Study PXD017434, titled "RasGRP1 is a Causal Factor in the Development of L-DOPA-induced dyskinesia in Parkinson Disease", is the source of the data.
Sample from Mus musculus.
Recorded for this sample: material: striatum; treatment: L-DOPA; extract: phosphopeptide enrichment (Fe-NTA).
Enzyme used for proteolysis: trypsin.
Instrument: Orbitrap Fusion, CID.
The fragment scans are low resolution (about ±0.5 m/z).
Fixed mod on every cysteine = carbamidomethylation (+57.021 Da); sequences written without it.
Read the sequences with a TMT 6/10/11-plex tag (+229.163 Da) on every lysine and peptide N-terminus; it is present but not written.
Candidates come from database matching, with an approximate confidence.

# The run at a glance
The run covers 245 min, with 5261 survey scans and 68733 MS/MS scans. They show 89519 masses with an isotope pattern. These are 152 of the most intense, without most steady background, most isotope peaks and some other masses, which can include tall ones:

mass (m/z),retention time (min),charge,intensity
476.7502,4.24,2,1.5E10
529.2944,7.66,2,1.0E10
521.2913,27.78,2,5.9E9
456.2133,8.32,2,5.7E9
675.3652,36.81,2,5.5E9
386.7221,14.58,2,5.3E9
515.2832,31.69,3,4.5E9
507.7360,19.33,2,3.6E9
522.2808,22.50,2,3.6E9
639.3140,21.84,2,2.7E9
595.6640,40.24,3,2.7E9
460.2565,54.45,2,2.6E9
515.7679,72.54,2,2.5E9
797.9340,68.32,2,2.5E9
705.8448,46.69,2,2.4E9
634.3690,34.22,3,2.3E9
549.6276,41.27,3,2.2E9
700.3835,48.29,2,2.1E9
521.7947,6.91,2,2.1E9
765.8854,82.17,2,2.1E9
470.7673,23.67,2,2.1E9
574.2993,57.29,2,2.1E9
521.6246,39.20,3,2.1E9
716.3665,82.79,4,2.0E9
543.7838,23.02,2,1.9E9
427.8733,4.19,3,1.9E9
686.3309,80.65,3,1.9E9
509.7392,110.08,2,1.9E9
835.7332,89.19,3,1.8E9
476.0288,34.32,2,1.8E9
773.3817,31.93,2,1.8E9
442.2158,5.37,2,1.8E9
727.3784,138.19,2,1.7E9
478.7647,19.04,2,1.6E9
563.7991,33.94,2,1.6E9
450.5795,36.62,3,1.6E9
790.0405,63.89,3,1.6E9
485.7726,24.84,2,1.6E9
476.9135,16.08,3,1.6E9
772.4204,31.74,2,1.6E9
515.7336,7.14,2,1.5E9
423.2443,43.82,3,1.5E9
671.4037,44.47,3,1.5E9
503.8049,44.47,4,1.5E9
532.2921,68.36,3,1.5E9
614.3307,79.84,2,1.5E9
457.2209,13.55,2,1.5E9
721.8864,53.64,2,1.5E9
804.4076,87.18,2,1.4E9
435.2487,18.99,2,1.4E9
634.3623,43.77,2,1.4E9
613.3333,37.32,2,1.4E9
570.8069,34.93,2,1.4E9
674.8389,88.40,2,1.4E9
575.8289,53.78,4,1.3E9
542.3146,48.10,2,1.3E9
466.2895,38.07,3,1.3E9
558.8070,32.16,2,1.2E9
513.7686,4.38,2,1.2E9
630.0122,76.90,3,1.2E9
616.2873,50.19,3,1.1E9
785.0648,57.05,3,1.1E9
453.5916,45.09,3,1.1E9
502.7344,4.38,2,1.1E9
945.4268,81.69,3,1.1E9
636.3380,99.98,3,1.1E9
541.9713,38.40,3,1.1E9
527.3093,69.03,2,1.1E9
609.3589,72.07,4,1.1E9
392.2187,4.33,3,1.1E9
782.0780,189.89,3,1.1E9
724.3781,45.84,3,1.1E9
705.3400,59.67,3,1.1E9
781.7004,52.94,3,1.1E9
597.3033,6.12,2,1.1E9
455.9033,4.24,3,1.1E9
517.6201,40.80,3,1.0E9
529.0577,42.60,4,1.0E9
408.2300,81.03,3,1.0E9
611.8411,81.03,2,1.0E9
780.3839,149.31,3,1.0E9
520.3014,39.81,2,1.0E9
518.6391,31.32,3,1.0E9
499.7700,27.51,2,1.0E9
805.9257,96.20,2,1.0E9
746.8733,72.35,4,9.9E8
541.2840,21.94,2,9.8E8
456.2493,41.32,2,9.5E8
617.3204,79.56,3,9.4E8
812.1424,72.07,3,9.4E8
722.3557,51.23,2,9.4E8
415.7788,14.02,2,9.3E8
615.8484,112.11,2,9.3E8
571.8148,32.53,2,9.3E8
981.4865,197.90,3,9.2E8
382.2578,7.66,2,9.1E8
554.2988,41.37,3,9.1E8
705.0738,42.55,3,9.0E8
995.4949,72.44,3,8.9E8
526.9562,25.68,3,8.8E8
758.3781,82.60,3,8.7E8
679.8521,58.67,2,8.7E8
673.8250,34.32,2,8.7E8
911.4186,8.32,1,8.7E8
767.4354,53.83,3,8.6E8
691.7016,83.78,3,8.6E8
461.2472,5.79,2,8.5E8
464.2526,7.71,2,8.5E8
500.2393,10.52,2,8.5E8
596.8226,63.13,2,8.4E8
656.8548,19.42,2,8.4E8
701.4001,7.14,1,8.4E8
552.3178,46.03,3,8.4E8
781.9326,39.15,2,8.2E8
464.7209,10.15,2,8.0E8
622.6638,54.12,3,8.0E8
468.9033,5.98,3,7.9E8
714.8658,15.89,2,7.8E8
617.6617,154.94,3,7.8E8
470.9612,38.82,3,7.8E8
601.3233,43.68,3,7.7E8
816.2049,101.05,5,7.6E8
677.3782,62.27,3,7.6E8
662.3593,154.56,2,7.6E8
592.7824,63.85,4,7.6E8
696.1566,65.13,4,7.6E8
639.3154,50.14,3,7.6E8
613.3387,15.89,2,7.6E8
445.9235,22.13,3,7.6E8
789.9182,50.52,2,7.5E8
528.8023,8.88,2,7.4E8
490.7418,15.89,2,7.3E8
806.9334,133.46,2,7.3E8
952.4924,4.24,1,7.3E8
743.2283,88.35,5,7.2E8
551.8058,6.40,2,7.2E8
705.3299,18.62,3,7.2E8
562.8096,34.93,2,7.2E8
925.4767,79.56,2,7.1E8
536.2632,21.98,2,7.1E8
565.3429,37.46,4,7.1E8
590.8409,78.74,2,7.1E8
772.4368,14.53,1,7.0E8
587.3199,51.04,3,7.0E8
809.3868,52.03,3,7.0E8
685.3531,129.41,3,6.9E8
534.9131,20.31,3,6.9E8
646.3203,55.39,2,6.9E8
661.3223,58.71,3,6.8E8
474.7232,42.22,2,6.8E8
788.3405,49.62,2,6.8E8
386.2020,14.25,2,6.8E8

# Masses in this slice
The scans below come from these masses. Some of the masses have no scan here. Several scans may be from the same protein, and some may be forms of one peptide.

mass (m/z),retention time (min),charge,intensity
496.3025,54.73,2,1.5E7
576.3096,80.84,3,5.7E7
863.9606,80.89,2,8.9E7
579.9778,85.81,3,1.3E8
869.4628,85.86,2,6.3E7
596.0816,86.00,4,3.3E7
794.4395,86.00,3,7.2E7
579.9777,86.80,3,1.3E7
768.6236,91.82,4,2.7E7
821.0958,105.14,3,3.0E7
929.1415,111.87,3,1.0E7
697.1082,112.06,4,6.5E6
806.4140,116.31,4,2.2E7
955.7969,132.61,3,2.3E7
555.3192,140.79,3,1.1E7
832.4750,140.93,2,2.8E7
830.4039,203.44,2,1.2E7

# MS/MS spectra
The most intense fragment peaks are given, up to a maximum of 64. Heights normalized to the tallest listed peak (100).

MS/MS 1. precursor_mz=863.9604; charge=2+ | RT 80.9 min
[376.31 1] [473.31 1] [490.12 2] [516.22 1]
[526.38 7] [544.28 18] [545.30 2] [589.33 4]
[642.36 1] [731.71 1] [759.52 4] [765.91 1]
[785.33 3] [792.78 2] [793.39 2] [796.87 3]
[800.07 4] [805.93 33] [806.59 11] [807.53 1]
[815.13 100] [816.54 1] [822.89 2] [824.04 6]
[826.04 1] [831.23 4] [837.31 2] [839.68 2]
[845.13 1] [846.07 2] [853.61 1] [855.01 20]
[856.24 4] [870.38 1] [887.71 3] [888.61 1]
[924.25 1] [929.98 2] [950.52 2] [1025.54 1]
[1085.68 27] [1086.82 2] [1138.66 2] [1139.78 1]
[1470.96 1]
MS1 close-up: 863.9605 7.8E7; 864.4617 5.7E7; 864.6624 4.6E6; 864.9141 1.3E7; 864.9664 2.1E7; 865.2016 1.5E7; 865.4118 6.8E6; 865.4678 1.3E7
Peak labels:
mz,ion
815.13,p-H3PO4++
1085.68,y8
855.01,p-H2O++
544.28,b4-H3PO4
759.52,y5
589.33,y3
887.71,y6
1086.82,y8 M+1
490.12,y2
545.30,b4-H3PO4 M+1
376.31,y1
870.38,b7-H3PO4
888.61,y6 M+1
Call: TGSS[+79.9663]PTQGIVNK [favoured]; or TGS[+79.9663]SPTQGIVNK [outside chance]; or T[+79.9663]GSSPTQGIVNK [outside chance]
These differ only in where the modification sits.
From: C-Jun-amino-terminal kinase-interacting protein 3 (Mapk8ip3, Q9ESN9)

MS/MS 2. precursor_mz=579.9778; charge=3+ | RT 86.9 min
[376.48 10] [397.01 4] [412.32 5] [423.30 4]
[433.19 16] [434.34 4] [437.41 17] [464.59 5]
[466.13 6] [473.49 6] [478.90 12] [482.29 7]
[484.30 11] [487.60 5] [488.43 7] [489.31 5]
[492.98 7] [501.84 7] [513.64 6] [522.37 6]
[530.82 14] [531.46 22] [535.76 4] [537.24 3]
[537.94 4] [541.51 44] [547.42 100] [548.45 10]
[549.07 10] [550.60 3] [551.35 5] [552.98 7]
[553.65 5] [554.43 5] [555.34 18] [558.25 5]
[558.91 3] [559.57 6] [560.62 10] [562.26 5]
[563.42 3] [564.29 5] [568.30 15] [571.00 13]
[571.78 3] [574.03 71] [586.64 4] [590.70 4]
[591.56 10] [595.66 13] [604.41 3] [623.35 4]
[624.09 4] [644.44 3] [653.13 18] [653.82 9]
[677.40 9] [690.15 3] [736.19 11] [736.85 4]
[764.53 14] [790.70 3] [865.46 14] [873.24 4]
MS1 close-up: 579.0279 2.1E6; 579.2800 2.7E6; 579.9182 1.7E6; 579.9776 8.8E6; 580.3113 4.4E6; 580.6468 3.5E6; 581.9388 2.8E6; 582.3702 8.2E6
Peak labels:
mz,ion
547.42,p-H3PO4+++
574.03,p-H2O+++
531.46,b7++
437.41,b5++
433.19,y2 or y6++
764.53,y5
865.46,y6
478.90,b6-H2O++
376.48,y1
677.40,y4
412.32,b2-H3PO4
623.35,b3
604.41,b9-H3PO4++
Call: S[+79.9663]IIIHTSEDGK [secure]
From: Cannabinoid receptor 1 (Cnr1, P47746)

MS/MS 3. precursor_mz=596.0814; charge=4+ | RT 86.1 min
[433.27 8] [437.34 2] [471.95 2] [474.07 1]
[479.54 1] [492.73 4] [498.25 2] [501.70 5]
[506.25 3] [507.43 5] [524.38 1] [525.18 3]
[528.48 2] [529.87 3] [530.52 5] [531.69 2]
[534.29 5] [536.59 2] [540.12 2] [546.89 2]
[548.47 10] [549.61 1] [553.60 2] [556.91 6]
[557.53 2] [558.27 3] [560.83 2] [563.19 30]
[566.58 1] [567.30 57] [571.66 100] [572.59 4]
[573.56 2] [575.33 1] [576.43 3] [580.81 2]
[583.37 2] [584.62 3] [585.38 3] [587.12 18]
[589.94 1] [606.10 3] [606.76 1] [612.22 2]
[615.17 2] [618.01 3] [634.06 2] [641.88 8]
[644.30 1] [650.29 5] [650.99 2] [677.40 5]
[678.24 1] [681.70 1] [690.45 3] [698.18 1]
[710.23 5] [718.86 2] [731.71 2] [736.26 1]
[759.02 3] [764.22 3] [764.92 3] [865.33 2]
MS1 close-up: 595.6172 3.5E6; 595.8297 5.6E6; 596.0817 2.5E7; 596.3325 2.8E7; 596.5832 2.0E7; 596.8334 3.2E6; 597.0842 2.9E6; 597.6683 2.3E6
Peak labels:
mz,ion
571.66,p-H3PO4++++
548.47,y3
641.88,b8-H3PO4++
433.27,y2
710.23,b9-H3PO4++
677.40,y4
471.95,b5-H3PO4++
865.33,y6
549.61,y3 M+1
678.24,y4 M+1
Call: GTQKS[+79.9663]IIIHTSEDGK [probable]; or GT[+79.9663]QKSIIIHTSEDGK [outside chance]
These differ only in where the modification sits.
From: Cannabinoid receptor 1 (Cnr1, P47746)

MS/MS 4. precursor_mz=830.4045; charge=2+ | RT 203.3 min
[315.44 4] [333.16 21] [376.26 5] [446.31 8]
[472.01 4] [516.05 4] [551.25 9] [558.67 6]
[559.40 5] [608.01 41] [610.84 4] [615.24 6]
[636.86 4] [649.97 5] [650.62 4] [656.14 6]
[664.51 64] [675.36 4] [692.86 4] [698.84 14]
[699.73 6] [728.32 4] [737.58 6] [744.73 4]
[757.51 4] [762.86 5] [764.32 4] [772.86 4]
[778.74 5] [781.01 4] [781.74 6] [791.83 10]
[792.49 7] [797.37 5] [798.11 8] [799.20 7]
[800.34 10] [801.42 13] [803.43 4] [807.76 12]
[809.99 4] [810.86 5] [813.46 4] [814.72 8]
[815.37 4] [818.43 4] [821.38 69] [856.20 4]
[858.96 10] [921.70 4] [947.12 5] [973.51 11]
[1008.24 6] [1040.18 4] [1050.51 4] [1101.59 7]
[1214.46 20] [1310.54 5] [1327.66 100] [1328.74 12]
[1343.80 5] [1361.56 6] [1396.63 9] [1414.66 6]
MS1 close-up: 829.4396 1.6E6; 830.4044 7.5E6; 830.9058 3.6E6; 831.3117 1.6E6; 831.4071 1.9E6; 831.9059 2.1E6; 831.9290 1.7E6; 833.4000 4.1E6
Peak labels:
mz,ion
1327.66,b9
821.38,p-H2O++
333.16,y3
1214.46,b8
801.42,y7-NH3
1328.74,b9 M+1
973.51,b6
800.34,y7-H2O
1396.63,b10-H2O
446.31,y4
1101.59,b7
1414.66,b10
1310.54,b9-NH3
559.40,y5
818.43,y7
728.32,b4
Call: S[+79.9663]PSFNMQLISQV [favoured]; or SPS[+79.9663]FNMQLISQV [outside chance]
These differ only in where the modification sits.
From: Hyccin 2 (Hycc2, Q8C729)

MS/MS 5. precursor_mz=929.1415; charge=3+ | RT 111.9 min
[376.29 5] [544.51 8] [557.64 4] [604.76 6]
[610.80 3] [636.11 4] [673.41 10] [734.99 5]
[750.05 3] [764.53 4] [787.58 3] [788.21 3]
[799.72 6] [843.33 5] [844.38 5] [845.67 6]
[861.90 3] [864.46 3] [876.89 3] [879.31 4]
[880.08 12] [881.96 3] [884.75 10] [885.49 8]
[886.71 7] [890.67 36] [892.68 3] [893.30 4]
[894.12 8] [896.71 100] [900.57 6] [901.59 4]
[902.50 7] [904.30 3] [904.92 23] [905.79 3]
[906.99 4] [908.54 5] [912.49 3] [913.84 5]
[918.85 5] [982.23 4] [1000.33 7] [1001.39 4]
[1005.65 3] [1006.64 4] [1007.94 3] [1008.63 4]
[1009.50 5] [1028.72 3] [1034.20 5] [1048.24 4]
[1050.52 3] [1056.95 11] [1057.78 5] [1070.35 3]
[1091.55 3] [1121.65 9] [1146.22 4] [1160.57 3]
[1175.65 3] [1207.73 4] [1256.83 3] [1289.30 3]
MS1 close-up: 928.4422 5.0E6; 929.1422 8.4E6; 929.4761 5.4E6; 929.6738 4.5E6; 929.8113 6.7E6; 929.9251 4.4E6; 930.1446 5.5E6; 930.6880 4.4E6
Peak labels:
mz,ion
896.71,p-H3PO4+++
1056.95,b16++
673.41,y4
884.75,y12-H2O++ or b13-H2O++
1121.65,b17++
544.51,y3
885.49,b7
902.50,b8-H3PO4
1000.33,b8
844.38,b13-H3PO4++
376.29,y1
764.53,y10++
1001.39,b8 M+1
1007.94,b16-H3PO4++
1160.57,b10-H3PO4
Call: GSAEGS[+79.9663]SDEEGKLVIDEPAK [uncertain]; or GSAEGSS[+79.9663]DEEGKLVIDEPAK [uncertain]; or GS[+79.9663]AEGSSDEEGKLVIDEPAK [outside chance]
These differ only in where the modification sits.
From: Hepatoma-derived growth factor (Hdgf, P51859)

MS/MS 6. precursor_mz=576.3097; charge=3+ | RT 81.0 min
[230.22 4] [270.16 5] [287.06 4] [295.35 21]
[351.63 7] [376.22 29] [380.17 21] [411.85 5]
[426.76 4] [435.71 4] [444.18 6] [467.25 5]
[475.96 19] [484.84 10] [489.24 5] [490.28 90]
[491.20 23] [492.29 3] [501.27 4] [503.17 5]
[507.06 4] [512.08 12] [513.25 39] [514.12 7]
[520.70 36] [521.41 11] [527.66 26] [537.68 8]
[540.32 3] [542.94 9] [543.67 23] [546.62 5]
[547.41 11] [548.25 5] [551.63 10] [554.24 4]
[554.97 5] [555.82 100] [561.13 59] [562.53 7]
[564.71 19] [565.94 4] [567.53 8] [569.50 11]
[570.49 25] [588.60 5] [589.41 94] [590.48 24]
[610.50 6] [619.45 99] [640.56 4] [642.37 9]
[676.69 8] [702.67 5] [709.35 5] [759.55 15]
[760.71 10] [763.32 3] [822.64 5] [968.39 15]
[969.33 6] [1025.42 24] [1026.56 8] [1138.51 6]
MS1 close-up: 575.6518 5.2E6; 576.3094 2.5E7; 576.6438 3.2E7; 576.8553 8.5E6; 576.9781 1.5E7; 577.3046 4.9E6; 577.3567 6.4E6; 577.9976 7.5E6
Peak labels:
mz,ion
619.45,b10++
589.41,y3
490.28,y2
513.25,b8++
520.70,b9-H3PO4++
376.22,y1
590.48,y3 M+1
1025.42,b8
491.20,y2 M+1
295.35,y3++
475.96,b7-H2O++
968.39,b7
759.55,y5
484.84,b7++
642.37,b4
1026.56,b8 M+1
969.33,b7 M+1
444.18,y6++
1138.51,b9
Call: TGSS[+79.9663]PTQGIVNK [uncertain]; or TGS[+79.9663]SPTQGIVNK [outside chance]; or T[+79.9663]GSSPTQGIVNK [outside chance]
These differ only in where the modification sits.
From: C-Jun-amino-terminal kinase-interacting protein 3 (Mapk8ip3, Q9ESN9)

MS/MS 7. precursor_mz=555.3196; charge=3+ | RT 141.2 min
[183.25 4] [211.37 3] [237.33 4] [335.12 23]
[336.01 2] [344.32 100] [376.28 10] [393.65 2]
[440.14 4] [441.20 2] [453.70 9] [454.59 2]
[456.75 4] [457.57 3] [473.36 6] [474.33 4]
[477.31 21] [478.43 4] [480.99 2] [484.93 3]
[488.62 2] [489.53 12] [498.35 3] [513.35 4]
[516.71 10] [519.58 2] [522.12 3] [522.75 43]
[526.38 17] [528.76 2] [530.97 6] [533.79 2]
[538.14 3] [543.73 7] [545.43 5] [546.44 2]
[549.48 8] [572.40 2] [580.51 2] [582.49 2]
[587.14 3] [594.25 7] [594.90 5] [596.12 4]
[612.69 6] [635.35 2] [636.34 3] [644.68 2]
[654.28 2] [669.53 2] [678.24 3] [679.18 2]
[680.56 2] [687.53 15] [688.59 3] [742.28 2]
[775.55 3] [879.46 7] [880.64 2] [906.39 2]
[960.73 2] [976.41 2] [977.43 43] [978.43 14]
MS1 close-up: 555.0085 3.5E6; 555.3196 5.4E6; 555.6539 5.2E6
Peak labels:
mz,ion
344.32,y4++
977.43,b7
522.75,p-H3PO4+++
477.31,y2
687.53,y4
978.43,b7 M+1
489.53,b7++
376.28,y1
453.70,b6++
549.48,p-H2O+++
879.46,b7-H3PO4
545.43,b9-H3PO4++
456.75,y7++
478.43,y2 M+1
688.59,y4 M+1
906.39,b6
654.28,b4-H3PO4
880.64,b7-H3PO4 M+1
Call: ELLS[+79.9663]PGAPLTK [secure]
From: Hyccin 2 (Hycc2, Q8C729)

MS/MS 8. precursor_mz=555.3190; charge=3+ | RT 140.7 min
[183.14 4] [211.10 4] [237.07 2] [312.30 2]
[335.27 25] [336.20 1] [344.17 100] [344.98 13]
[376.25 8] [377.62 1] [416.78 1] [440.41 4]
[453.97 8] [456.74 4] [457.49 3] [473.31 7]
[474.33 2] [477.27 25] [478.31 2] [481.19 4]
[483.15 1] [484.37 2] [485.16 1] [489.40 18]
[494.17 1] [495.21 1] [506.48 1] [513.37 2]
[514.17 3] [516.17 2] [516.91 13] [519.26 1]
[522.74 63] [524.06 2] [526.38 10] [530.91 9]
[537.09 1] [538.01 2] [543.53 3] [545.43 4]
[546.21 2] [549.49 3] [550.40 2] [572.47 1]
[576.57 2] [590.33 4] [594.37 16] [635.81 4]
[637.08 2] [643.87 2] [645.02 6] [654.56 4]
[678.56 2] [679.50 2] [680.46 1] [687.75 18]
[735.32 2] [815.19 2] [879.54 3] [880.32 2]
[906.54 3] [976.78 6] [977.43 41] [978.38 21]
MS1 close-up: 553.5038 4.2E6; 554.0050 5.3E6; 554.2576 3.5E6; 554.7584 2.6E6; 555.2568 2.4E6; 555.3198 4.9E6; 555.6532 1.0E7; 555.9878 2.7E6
The same precursor as scan 7. The peaks in common include scan 7's b6, b7, b7++, y1, y2, y4++ and y7++.
Peak labels:
mz,ion
344.17,y4++
522.74,p-H3PO4+++
977.43,b7
477.27,y2
978.38,b7 M+1
489.40,b7++
594.37,b9++
376.25,y1
635.81,b10-H2O++
545.43,b9-H3PO4++
456.74,y7++
590.33,y3
440.41,b7-H3PO4++
906.54,b6
879.54,b7-H3PO4
478.31,y2 M+1
Call: ELLS[+79.9663]PGAPLTK [secure]
From: Hyccin 2 (Hycc2, Q8C729)

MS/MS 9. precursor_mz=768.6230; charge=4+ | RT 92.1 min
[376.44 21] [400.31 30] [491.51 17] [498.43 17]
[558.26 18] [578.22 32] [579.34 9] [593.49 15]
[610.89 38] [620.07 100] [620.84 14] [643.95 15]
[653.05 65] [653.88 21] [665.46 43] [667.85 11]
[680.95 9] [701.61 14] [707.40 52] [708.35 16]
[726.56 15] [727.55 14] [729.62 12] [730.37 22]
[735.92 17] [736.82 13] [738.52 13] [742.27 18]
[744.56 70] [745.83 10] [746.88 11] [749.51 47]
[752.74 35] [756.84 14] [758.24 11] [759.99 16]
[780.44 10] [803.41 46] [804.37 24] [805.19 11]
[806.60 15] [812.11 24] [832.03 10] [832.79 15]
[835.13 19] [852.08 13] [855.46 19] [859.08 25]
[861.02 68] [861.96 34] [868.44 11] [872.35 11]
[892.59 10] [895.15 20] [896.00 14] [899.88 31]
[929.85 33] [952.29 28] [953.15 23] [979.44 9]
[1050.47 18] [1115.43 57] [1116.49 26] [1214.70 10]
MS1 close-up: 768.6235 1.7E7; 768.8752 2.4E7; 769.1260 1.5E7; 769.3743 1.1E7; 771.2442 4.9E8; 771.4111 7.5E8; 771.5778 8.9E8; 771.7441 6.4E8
Peak labels:
mz,ion
620.07,b16+++
744.56,p-H3PO4++++
861.02,b15++
653.05,b17+++
1115.43,y8
707.40,b18+++
803.41,b21+++
665.46,y4
929.85,b16++ or b17-H3PO4++
578.22,y3
952.29,y7
812.11,b15-H3PO4++
895.15,y15++ or y6
558.26,y8++
742.27,b6-H3PO4
593.49,b10-H3PO4++
1214.70,y9
780.44,y5 or y12-H2O++
579.34,y3 M+1
Call: TS[+79.9663]PTSGEGTRPGGIIHVYGDDSSDK [favoured]; or T[+79.9663]SPTSGEGTRPGGIIHVYGDDSSDK [outside chance]; or TSPTS[+79.9663]GEGTRPGGIIHVYGDDSSDK [outside chance]; or TSPTSGEGT[+79.9663]RPGGIIHVYGDDSSDK [outside chance]
These differ only in where the modification sits.
From: C-Jun-amino-terminal kinase-interacting protein 3 (Mapk8ip3, Q9ESN9)

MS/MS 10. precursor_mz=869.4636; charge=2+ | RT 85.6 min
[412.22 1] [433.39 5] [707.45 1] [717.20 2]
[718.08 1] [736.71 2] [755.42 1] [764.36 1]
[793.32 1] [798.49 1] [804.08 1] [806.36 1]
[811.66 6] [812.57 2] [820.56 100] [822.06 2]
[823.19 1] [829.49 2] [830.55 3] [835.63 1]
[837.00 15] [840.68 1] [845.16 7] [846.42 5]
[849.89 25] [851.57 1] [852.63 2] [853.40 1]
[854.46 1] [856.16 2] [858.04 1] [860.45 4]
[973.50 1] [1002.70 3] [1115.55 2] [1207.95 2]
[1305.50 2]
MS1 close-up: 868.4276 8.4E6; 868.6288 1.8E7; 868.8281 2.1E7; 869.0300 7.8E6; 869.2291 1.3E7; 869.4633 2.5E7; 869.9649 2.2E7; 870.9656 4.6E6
Peak labels:
mz,ion
820.56,p-H3PO4++
433.39,y2
860.45,p-H2O++
1002.70,y7
412.22,b2-H3PO4
Call: S[+79.9663]IIIHTSEDGK [probable]
From: Cannabinoid receptor 1 (Cnr1, P47746)

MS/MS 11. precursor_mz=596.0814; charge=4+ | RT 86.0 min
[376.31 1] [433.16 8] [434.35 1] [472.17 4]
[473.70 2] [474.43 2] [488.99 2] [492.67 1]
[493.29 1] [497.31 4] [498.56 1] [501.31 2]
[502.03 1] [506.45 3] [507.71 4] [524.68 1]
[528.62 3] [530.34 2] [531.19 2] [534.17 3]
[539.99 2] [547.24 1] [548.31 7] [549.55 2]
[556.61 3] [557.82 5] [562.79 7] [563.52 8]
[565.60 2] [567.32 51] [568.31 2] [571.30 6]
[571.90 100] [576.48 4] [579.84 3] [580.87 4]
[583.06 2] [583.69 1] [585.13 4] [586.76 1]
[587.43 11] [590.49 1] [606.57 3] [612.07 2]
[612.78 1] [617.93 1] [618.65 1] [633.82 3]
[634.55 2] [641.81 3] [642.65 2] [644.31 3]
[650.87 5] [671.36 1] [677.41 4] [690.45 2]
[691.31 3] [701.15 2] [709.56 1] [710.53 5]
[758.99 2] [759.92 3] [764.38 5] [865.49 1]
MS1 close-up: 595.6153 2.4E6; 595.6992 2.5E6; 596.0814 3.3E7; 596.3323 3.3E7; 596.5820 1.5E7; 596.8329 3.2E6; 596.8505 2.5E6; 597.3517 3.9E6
Peak labels:
mz,ion
571.90,p-H3PO4++++
548.31,y3
764.38,y5
585.13,b7-H3PO4++
677.41,y4
Call: GTQKS[+79.9663]IIIHTSEDGK [favoured]; or GT[+79.9663]QKSIIIHTSEDGK [outside chance]
These differ only in where the modification sits.
From: Cannabinoid receptor 1 (Cnr1, P47746)

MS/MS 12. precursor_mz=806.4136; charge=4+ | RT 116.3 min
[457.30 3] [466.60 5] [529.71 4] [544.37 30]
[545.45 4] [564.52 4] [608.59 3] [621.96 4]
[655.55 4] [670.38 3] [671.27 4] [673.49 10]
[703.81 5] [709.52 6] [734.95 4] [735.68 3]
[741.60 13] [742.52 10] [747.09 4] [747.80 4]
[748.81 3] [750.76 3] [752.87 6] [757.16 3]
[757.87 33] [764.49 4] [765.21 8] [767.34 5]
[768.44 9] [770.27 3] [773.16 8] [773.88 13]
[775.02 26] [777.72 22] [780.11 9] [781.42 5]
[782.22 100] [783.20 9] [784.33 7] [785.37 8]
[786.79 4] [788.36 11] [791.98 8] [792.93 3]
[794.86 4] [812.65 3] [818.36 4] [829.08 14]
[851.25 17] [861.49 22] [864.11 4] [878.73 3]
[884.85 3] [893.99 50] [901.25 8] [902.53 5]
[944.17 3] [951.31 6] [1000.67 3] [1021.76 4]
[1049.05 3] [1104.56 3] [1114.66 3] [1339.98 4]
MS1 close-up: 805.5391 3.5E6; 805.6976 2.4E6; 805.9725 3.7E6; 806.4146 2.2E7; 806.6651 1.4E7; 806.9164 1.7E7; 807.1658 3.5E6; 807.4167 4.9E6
Peak labels:
mz,ion
782.22,p-H3PO4++++
893.99,y12++ or b18+++
544.37,y3
775.02,b10-H2O++ or b15+++
829.08,y11++
788.36,y5
673.49,y4
780.11,b16-H3PO4+++
734.95,b10-H3PO4++
764.49,y10++
545.45,y3 M+1
1000.67,y7
670.38,b9-H3PO4++
457.30,b5-H3PO4++
Call: KGS[+79.9663]AEGSS[+79.9663]DEEGKLVIDEPAK [uncertain]; or KGS[+79.9663]AEGS[+79.9663]SDEEGKLVIDEPAK [outside chance]; or KGSAEGS[+79.9663]S[+79.9663]DEEGKLVIDEPAK [outside chance]
These differ only in where the modification sits.
From: Hepatoma-derived growth factor (Hdgf, P51859)

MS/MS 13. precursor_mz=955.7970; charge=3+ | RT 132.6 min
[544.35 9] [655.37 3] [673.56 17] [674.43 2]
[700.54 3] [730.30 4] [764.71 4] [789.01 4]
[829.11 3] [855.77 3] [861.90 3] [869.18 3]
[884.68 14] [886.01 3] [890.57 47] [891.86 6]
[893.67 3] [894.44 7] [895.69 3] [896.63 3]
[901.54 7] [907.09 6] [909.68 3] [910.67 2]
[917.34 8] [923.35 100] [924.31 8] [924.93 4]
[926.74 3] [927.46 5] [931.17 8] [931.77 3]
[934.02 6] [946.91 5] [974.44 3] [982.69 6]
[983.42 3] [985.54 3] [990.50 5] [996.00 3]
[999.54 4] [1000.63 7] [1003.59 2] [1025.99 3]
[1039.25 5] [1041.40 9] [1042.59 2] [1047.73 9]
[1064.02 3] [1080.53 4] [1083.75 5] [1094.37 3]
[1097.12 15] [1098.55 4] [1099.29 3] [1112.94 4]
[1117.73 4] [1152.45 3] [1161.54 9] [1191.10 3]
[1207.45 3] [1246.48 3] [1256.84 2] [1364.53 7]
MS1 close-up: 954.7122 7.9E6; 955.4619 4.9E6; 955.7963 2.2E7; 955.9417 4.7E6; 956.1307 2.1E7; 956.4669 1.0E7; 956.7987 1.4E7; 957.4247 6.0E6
Peak labels:
mz,ion
923.35,p-H3PO4+++
673.56,y4
1097.12,b16++
884.68,b13-H3PO4++ or y12-H2O++
544.35,y3
1161.54,b17++ or b18-H3PO4++
901.54,y6
1000.63,y7
990.50,b15-H3PO4++
829.11,y11++
893.67,y12++
674.43,y4 M+1
Call: GSAEGS[+79.9663]S[+79.9663]DEEGKLVIDEPAK [favoured]; or GS[+79.9663]AEGSS[+79.9663]DEEGKLVIDEPAK [outside chance]
These differ only in where the modification sits.
From: Hepatoma-derived growth factor (Hdgf, P51859)

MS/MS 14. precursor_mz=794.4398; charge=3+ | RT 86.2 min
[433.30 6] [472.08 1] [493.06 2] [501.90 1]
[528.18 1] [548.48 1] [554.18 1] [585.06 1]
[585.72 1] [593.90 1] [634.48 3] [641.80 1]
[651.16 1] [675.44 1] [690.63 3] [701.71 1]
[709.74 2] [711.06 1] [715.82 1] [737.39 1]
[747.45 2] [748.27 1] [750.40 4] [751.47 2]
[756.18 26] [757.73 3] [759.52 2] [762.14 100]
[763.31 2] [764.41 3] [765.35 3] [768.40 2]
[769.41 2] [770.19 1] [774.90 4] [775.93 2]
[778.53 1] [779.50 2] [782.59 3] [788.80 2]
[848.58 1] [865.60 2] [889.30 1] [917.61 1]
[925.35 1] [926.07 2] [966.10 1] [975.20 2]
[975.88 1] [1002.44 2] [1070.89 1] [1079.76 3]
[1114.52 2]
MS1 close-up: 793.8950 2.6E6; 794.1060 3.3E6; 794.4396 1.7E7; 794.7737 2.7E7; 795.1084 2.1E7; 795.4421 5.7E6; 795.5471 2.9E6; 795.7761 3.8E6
Peak labels:
mz,ion
762.14,p-H3PO4+++
433.30,y2
764.41,y5
690.63,b8++
Call: GTQKS[+79.9663]IIIHTSEDGK [favoured]; or GT[+79.9663]QKSIIIHTSEDGK [outside chance]
These differ only in where the modification sits.
From: Cannabinoid receptor 1 (Cnr1, P47746)

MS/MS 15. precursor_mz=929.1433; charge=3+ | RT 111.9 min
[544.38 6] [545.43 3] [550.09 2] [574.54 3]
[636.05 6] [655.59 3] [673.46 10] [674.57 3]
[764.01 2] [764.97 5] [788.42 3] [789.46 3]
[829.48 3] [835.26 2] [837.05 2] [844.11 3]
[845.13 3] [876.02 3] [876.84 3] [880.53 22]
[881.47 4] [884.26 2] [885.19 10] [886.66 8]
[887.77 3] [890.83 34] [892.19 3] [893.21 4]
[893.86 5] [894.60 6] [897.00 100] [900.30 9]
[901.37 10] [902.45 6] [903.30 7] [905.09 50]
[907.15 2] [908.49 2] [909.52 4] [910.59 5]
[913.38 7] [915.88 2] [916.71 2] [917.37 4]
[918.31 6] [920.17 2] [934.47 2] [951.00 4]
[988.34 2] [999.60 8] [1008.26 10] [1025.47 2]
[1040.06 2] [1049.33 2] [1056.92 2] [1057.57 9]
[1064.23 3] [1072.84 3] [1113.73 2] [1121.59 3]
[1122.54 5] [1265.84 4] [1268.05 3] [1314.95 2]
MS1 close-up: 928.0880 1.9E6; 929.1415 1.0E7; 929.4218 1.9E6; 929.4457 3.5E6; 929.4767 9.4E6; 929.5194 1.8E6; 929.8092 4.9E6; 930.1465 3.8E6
Peak labels:
mz,ion
1008.26,b16-H3PO4++
901.37,y6
673.46,y4
999.60,b15++
544.38,y3
788.42,y5
674.57,y4 M+1
545.43,y3 M+1
Call: GSAEGS[+79.9663]SDEEGKLVIDEPAK [uncertain]; or GSAEGSS[+79.9663]DEEGKLVIDEPAK [uncertain]
These differ only in where the modification sits.
From: Hepatoma-derived growth factor (Hdgf, P51859)

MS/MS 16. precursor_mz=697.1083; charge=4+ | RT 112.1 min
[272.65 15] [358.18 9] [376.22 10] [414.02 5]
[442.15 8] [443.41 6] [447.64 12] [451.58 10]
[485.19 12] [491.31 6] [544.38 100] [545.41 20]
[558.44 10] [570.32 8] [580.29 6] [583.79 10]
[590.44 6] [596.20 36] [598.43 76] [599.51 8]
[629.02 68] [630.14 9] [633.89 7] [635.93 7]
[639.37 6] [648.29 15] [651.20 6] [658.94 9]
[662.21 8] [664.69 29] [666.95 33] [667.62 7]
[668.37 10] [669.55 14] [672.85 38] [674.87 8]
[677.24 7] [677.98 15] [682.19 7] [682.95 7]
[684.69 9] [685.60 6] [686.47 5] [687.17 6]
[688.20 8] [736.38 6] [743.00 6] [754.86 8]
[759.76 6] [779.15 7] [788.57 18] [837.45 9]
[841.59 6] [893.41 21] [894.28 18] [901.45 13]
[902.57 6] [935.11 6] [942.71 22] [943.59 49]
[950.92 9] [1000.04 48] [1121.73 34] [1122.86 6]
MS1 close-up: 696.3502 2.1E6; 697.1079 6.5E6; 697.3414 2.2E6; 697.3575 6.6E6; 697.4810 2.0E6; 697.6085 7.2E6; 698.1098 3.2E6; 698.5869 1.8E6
Peak labels:
mz,ion
544.38,y3
672.85,p-H3PO4++++
596.20,y12+++
1121.73,b17++
893.41,b13++ or y12++
545.41,y3 M+1
788.57,y5
272.65,y3++
901.45,y6
451.58,y6++ or b8-H3PO4++
376.22,y1
358.18,y1-H2O
950.92,y13++ or b15-H3PO4++
902.57,y6 M+1
Call: GSAEGS[+79.9663]SDEEGKLVIDEPAK [uncertain]; or GS[+79.9663]AEGSSDEEGKLVIDEPAK [outside chance]; or GSAEGSS[+79.9663]DEEGKLVIDEPAK [outside chance]
These differ only in where the modification sits.
From: Hepatoma-derived growth factor (Hdgf, P51859)

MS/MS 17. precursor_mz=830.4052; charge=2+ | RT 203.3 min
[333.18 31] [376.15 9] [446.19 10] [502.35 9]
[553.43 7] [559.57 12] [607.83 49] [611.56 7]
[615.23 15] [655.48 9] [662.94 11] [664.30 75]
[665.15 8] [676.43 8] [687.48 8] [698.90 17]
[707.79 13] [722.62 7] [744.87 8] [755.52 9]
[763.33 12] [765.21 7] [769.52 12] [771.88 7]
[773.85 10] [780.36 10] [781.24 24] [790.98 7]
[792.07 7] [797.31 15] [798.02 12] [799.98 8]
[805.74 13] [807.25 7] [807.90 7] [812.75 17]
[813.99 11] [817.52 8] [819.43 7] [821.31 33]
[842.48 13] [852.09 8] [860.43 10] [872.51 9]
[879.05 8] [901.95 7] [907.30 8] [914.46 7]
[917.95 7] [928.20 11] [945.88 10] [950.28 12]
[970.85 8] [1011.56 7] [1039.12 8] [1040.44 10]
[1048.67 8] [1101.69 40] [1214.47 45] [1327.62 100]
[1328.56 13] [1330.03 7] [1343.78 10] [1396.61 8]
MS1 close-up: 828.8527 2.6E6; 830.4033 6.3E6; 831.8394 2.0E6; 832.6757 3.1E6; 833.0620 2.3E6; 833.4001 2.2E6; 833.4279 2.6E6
Peak labels:
mz,ion
1327.62,b9
1214.47,b8
1101.69,b7
821.31,p-H2O++
333.18,y3
842.48,b5
1328.56,b9 M+1
559.57,y5
446.19,y4
687.48,y6
1396.61,b10-H2O
914.46,y8-H2O
553.43,a3
Call: S[+79.9663]PSFNMQLISQV [uncertain]; or SPS[+79.9663]FNMQLISQV [uncertain]
These differ only in where the modification sits.
From: Hyccin 2 (Hycc2, Q8C729)

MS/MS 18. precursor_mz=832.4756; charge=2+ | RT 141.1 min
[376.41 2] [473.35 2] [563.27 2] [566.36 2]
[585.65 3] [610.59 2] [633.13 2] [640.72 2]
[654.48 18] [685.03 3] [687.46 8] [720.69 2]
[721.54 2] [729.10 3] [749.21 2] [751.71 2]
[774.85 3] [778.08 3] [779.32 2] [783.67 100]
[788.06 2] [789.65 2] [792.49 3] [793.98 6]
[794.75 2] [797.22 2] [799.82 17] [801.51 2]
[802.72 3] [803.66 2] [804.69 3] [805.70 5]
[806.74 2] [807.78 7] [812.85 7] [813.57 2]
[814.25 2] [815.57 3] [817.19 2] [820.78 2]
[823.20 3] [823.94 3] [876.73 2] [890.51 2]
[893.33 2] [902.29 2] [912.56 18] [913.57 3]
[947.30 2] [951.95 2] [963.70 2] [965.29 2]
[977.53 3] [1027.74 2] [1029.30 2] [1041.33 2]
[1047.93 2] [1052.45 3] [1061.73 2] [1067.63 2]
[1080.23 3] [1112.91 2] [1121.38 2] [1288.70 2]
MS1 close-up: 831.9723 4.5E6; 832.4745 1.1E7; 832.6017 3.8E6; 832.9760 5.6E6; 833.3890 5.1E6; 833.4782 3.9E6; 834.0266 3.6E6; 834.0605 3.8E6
Peak labels:
mz,ion
783.67,p-H3PO4++
912.56,y7
654.48,b4-H3PO4
687.46,y4
815.57,y6
913.57,y7 M+1
977.53,b7
Call: ELLS[+79.9663]PGAPLTK [probable]
From: Hyccin 2 (Hycc2, Q8C729)

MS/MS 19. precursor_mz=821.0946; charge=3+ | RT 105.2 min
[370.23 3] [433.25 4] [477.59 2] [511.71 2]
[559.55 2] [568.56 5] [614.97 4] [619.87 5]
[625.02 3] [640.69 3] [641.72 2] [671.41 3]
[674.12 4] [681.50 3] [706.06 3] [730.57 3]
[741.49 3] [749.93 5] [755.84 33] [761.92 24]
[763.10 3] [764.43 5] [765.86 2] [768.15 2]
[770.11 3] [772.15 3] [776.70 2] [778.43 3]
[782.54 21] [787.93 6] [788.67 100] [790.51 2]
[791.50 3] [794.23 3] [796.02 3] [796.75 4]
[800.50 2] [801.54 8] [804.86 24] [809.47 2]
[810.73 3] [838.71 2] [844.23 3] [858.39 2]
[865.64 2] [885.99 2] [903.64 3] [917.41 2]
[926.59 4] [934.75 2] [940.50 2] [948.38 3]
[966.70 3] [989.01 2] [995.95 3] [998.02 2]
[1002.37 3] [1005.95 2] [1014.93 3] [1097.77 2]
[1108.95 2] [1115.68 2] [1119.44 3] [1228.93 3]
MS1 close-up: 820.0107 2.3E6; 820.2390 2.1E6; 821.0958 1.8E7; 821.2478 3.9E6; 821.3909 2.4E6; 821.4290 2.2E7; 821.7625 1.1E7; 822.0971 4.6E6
Peak labels:
mz,ion
788.67,p-H3PO4+++
749.93,b9-H3PO4++
764.43,y5
614.97,y9++
706.06,y11-H3PO4++
625.02,b7-H3PO4++
370.23,b2-H3PO4
681.50,b8-H3PO4++
730.57,b8++
844.23,b11-H3PO4++
1002.37,y7
800.50,b10-H3PO4++
1115.68,y8
Call: GT[+79.9663]QKS[+79.9663]IIIHTSEDGK [secure]
From: Cannabinoid receptor 1 (Cnr1, P47746)

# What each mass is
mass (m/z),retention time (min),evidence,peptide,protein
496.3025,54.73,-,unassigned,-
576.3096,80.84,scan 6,TGSS[+79.9663]PTQGIVNK (site uncertain),Mapk8ip3
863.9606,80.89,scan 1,TGSS[+79.9663]PTQGIVNK (site uncertain),Mapk8ip3
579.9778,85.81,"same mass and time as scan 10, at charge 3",S[+79.9663]IIIHTSEDGK,Cnr1
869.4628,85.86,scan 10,S[+79.9663]IIIHTSEDGK,Cnr1
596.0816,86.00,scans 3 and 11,GTQKS[+79.9663]IIIHTSEDGK (site uncertain),Cnr1
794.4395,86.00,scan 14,GTQKS[+79.9663]IIIHTSEDGK (site uncertain),Cnr1
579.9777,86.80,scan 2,S[+79.9663]IIIHTSEDGK,Cnr1
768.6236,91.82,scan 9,TS[+79.9663]PTSGEGTRPGGIIHVYGDDSSDK (site uncertain),Mapk8ip3
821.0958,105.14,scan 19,GT[+79.9663]QKS[+79.9663]IIIHTSEDGK,Cnr1
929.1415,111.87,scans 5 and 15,GSAEGS[+79.9663]SDEEGKLVIDEPAK (site uncertain),Hdgf
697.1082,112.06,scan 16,GSAEGS[+79.9663]SDEEGKLVIDEPAK (site uncertain),Hdgf
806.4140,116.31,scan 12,KGS[+79.9663]AEGSS[+79.9663]DEEGKLVIDEPAK (site uncertain),Hdgf
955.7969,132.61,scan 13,GSAEGS[+79.9663]S[+79.9663]DEEGKLVIDEPAK (site uncertain),Hdgf
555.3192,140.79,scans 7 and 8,ELLS[+79.9663]PGAPLTK,Hycc2
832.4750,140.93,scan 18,ELLS[+79.9663]PGAPLTK,Hycc2
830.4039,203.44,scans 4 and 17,S[+79.9663]PSFNMQLISQV (site uncertain),Hycc2

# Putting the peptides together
- Scans 1, 6 and 9: 2 peptides of C-Jun-amino-terminal kinase-interacting protein 3 (Mapk8ip3, Q9ESN9). These scans cover residues 363-374 and 1191-1215 of its 1337 residues.
- Scans 2, 3, 10, 11, 14 and 19: 2 peptides of Cannabinoid receptor 1 (Cnr1, P47746). These scans cover residues 313-327 of its 473 residues.
- Scans 4, 7, 8, 17 and 18: 2 peptides of Hyccin 2 (Hycc2, Q8C729). These scans cover residues 505-515 and 519-530 of its 530 residues.
- Scans 5, 12, 13, 15 and 16: 2 peptides of Hepatoma-derived growth factor (Hdgf, P51859). These scans cover residues 126-146 of its 237 residues.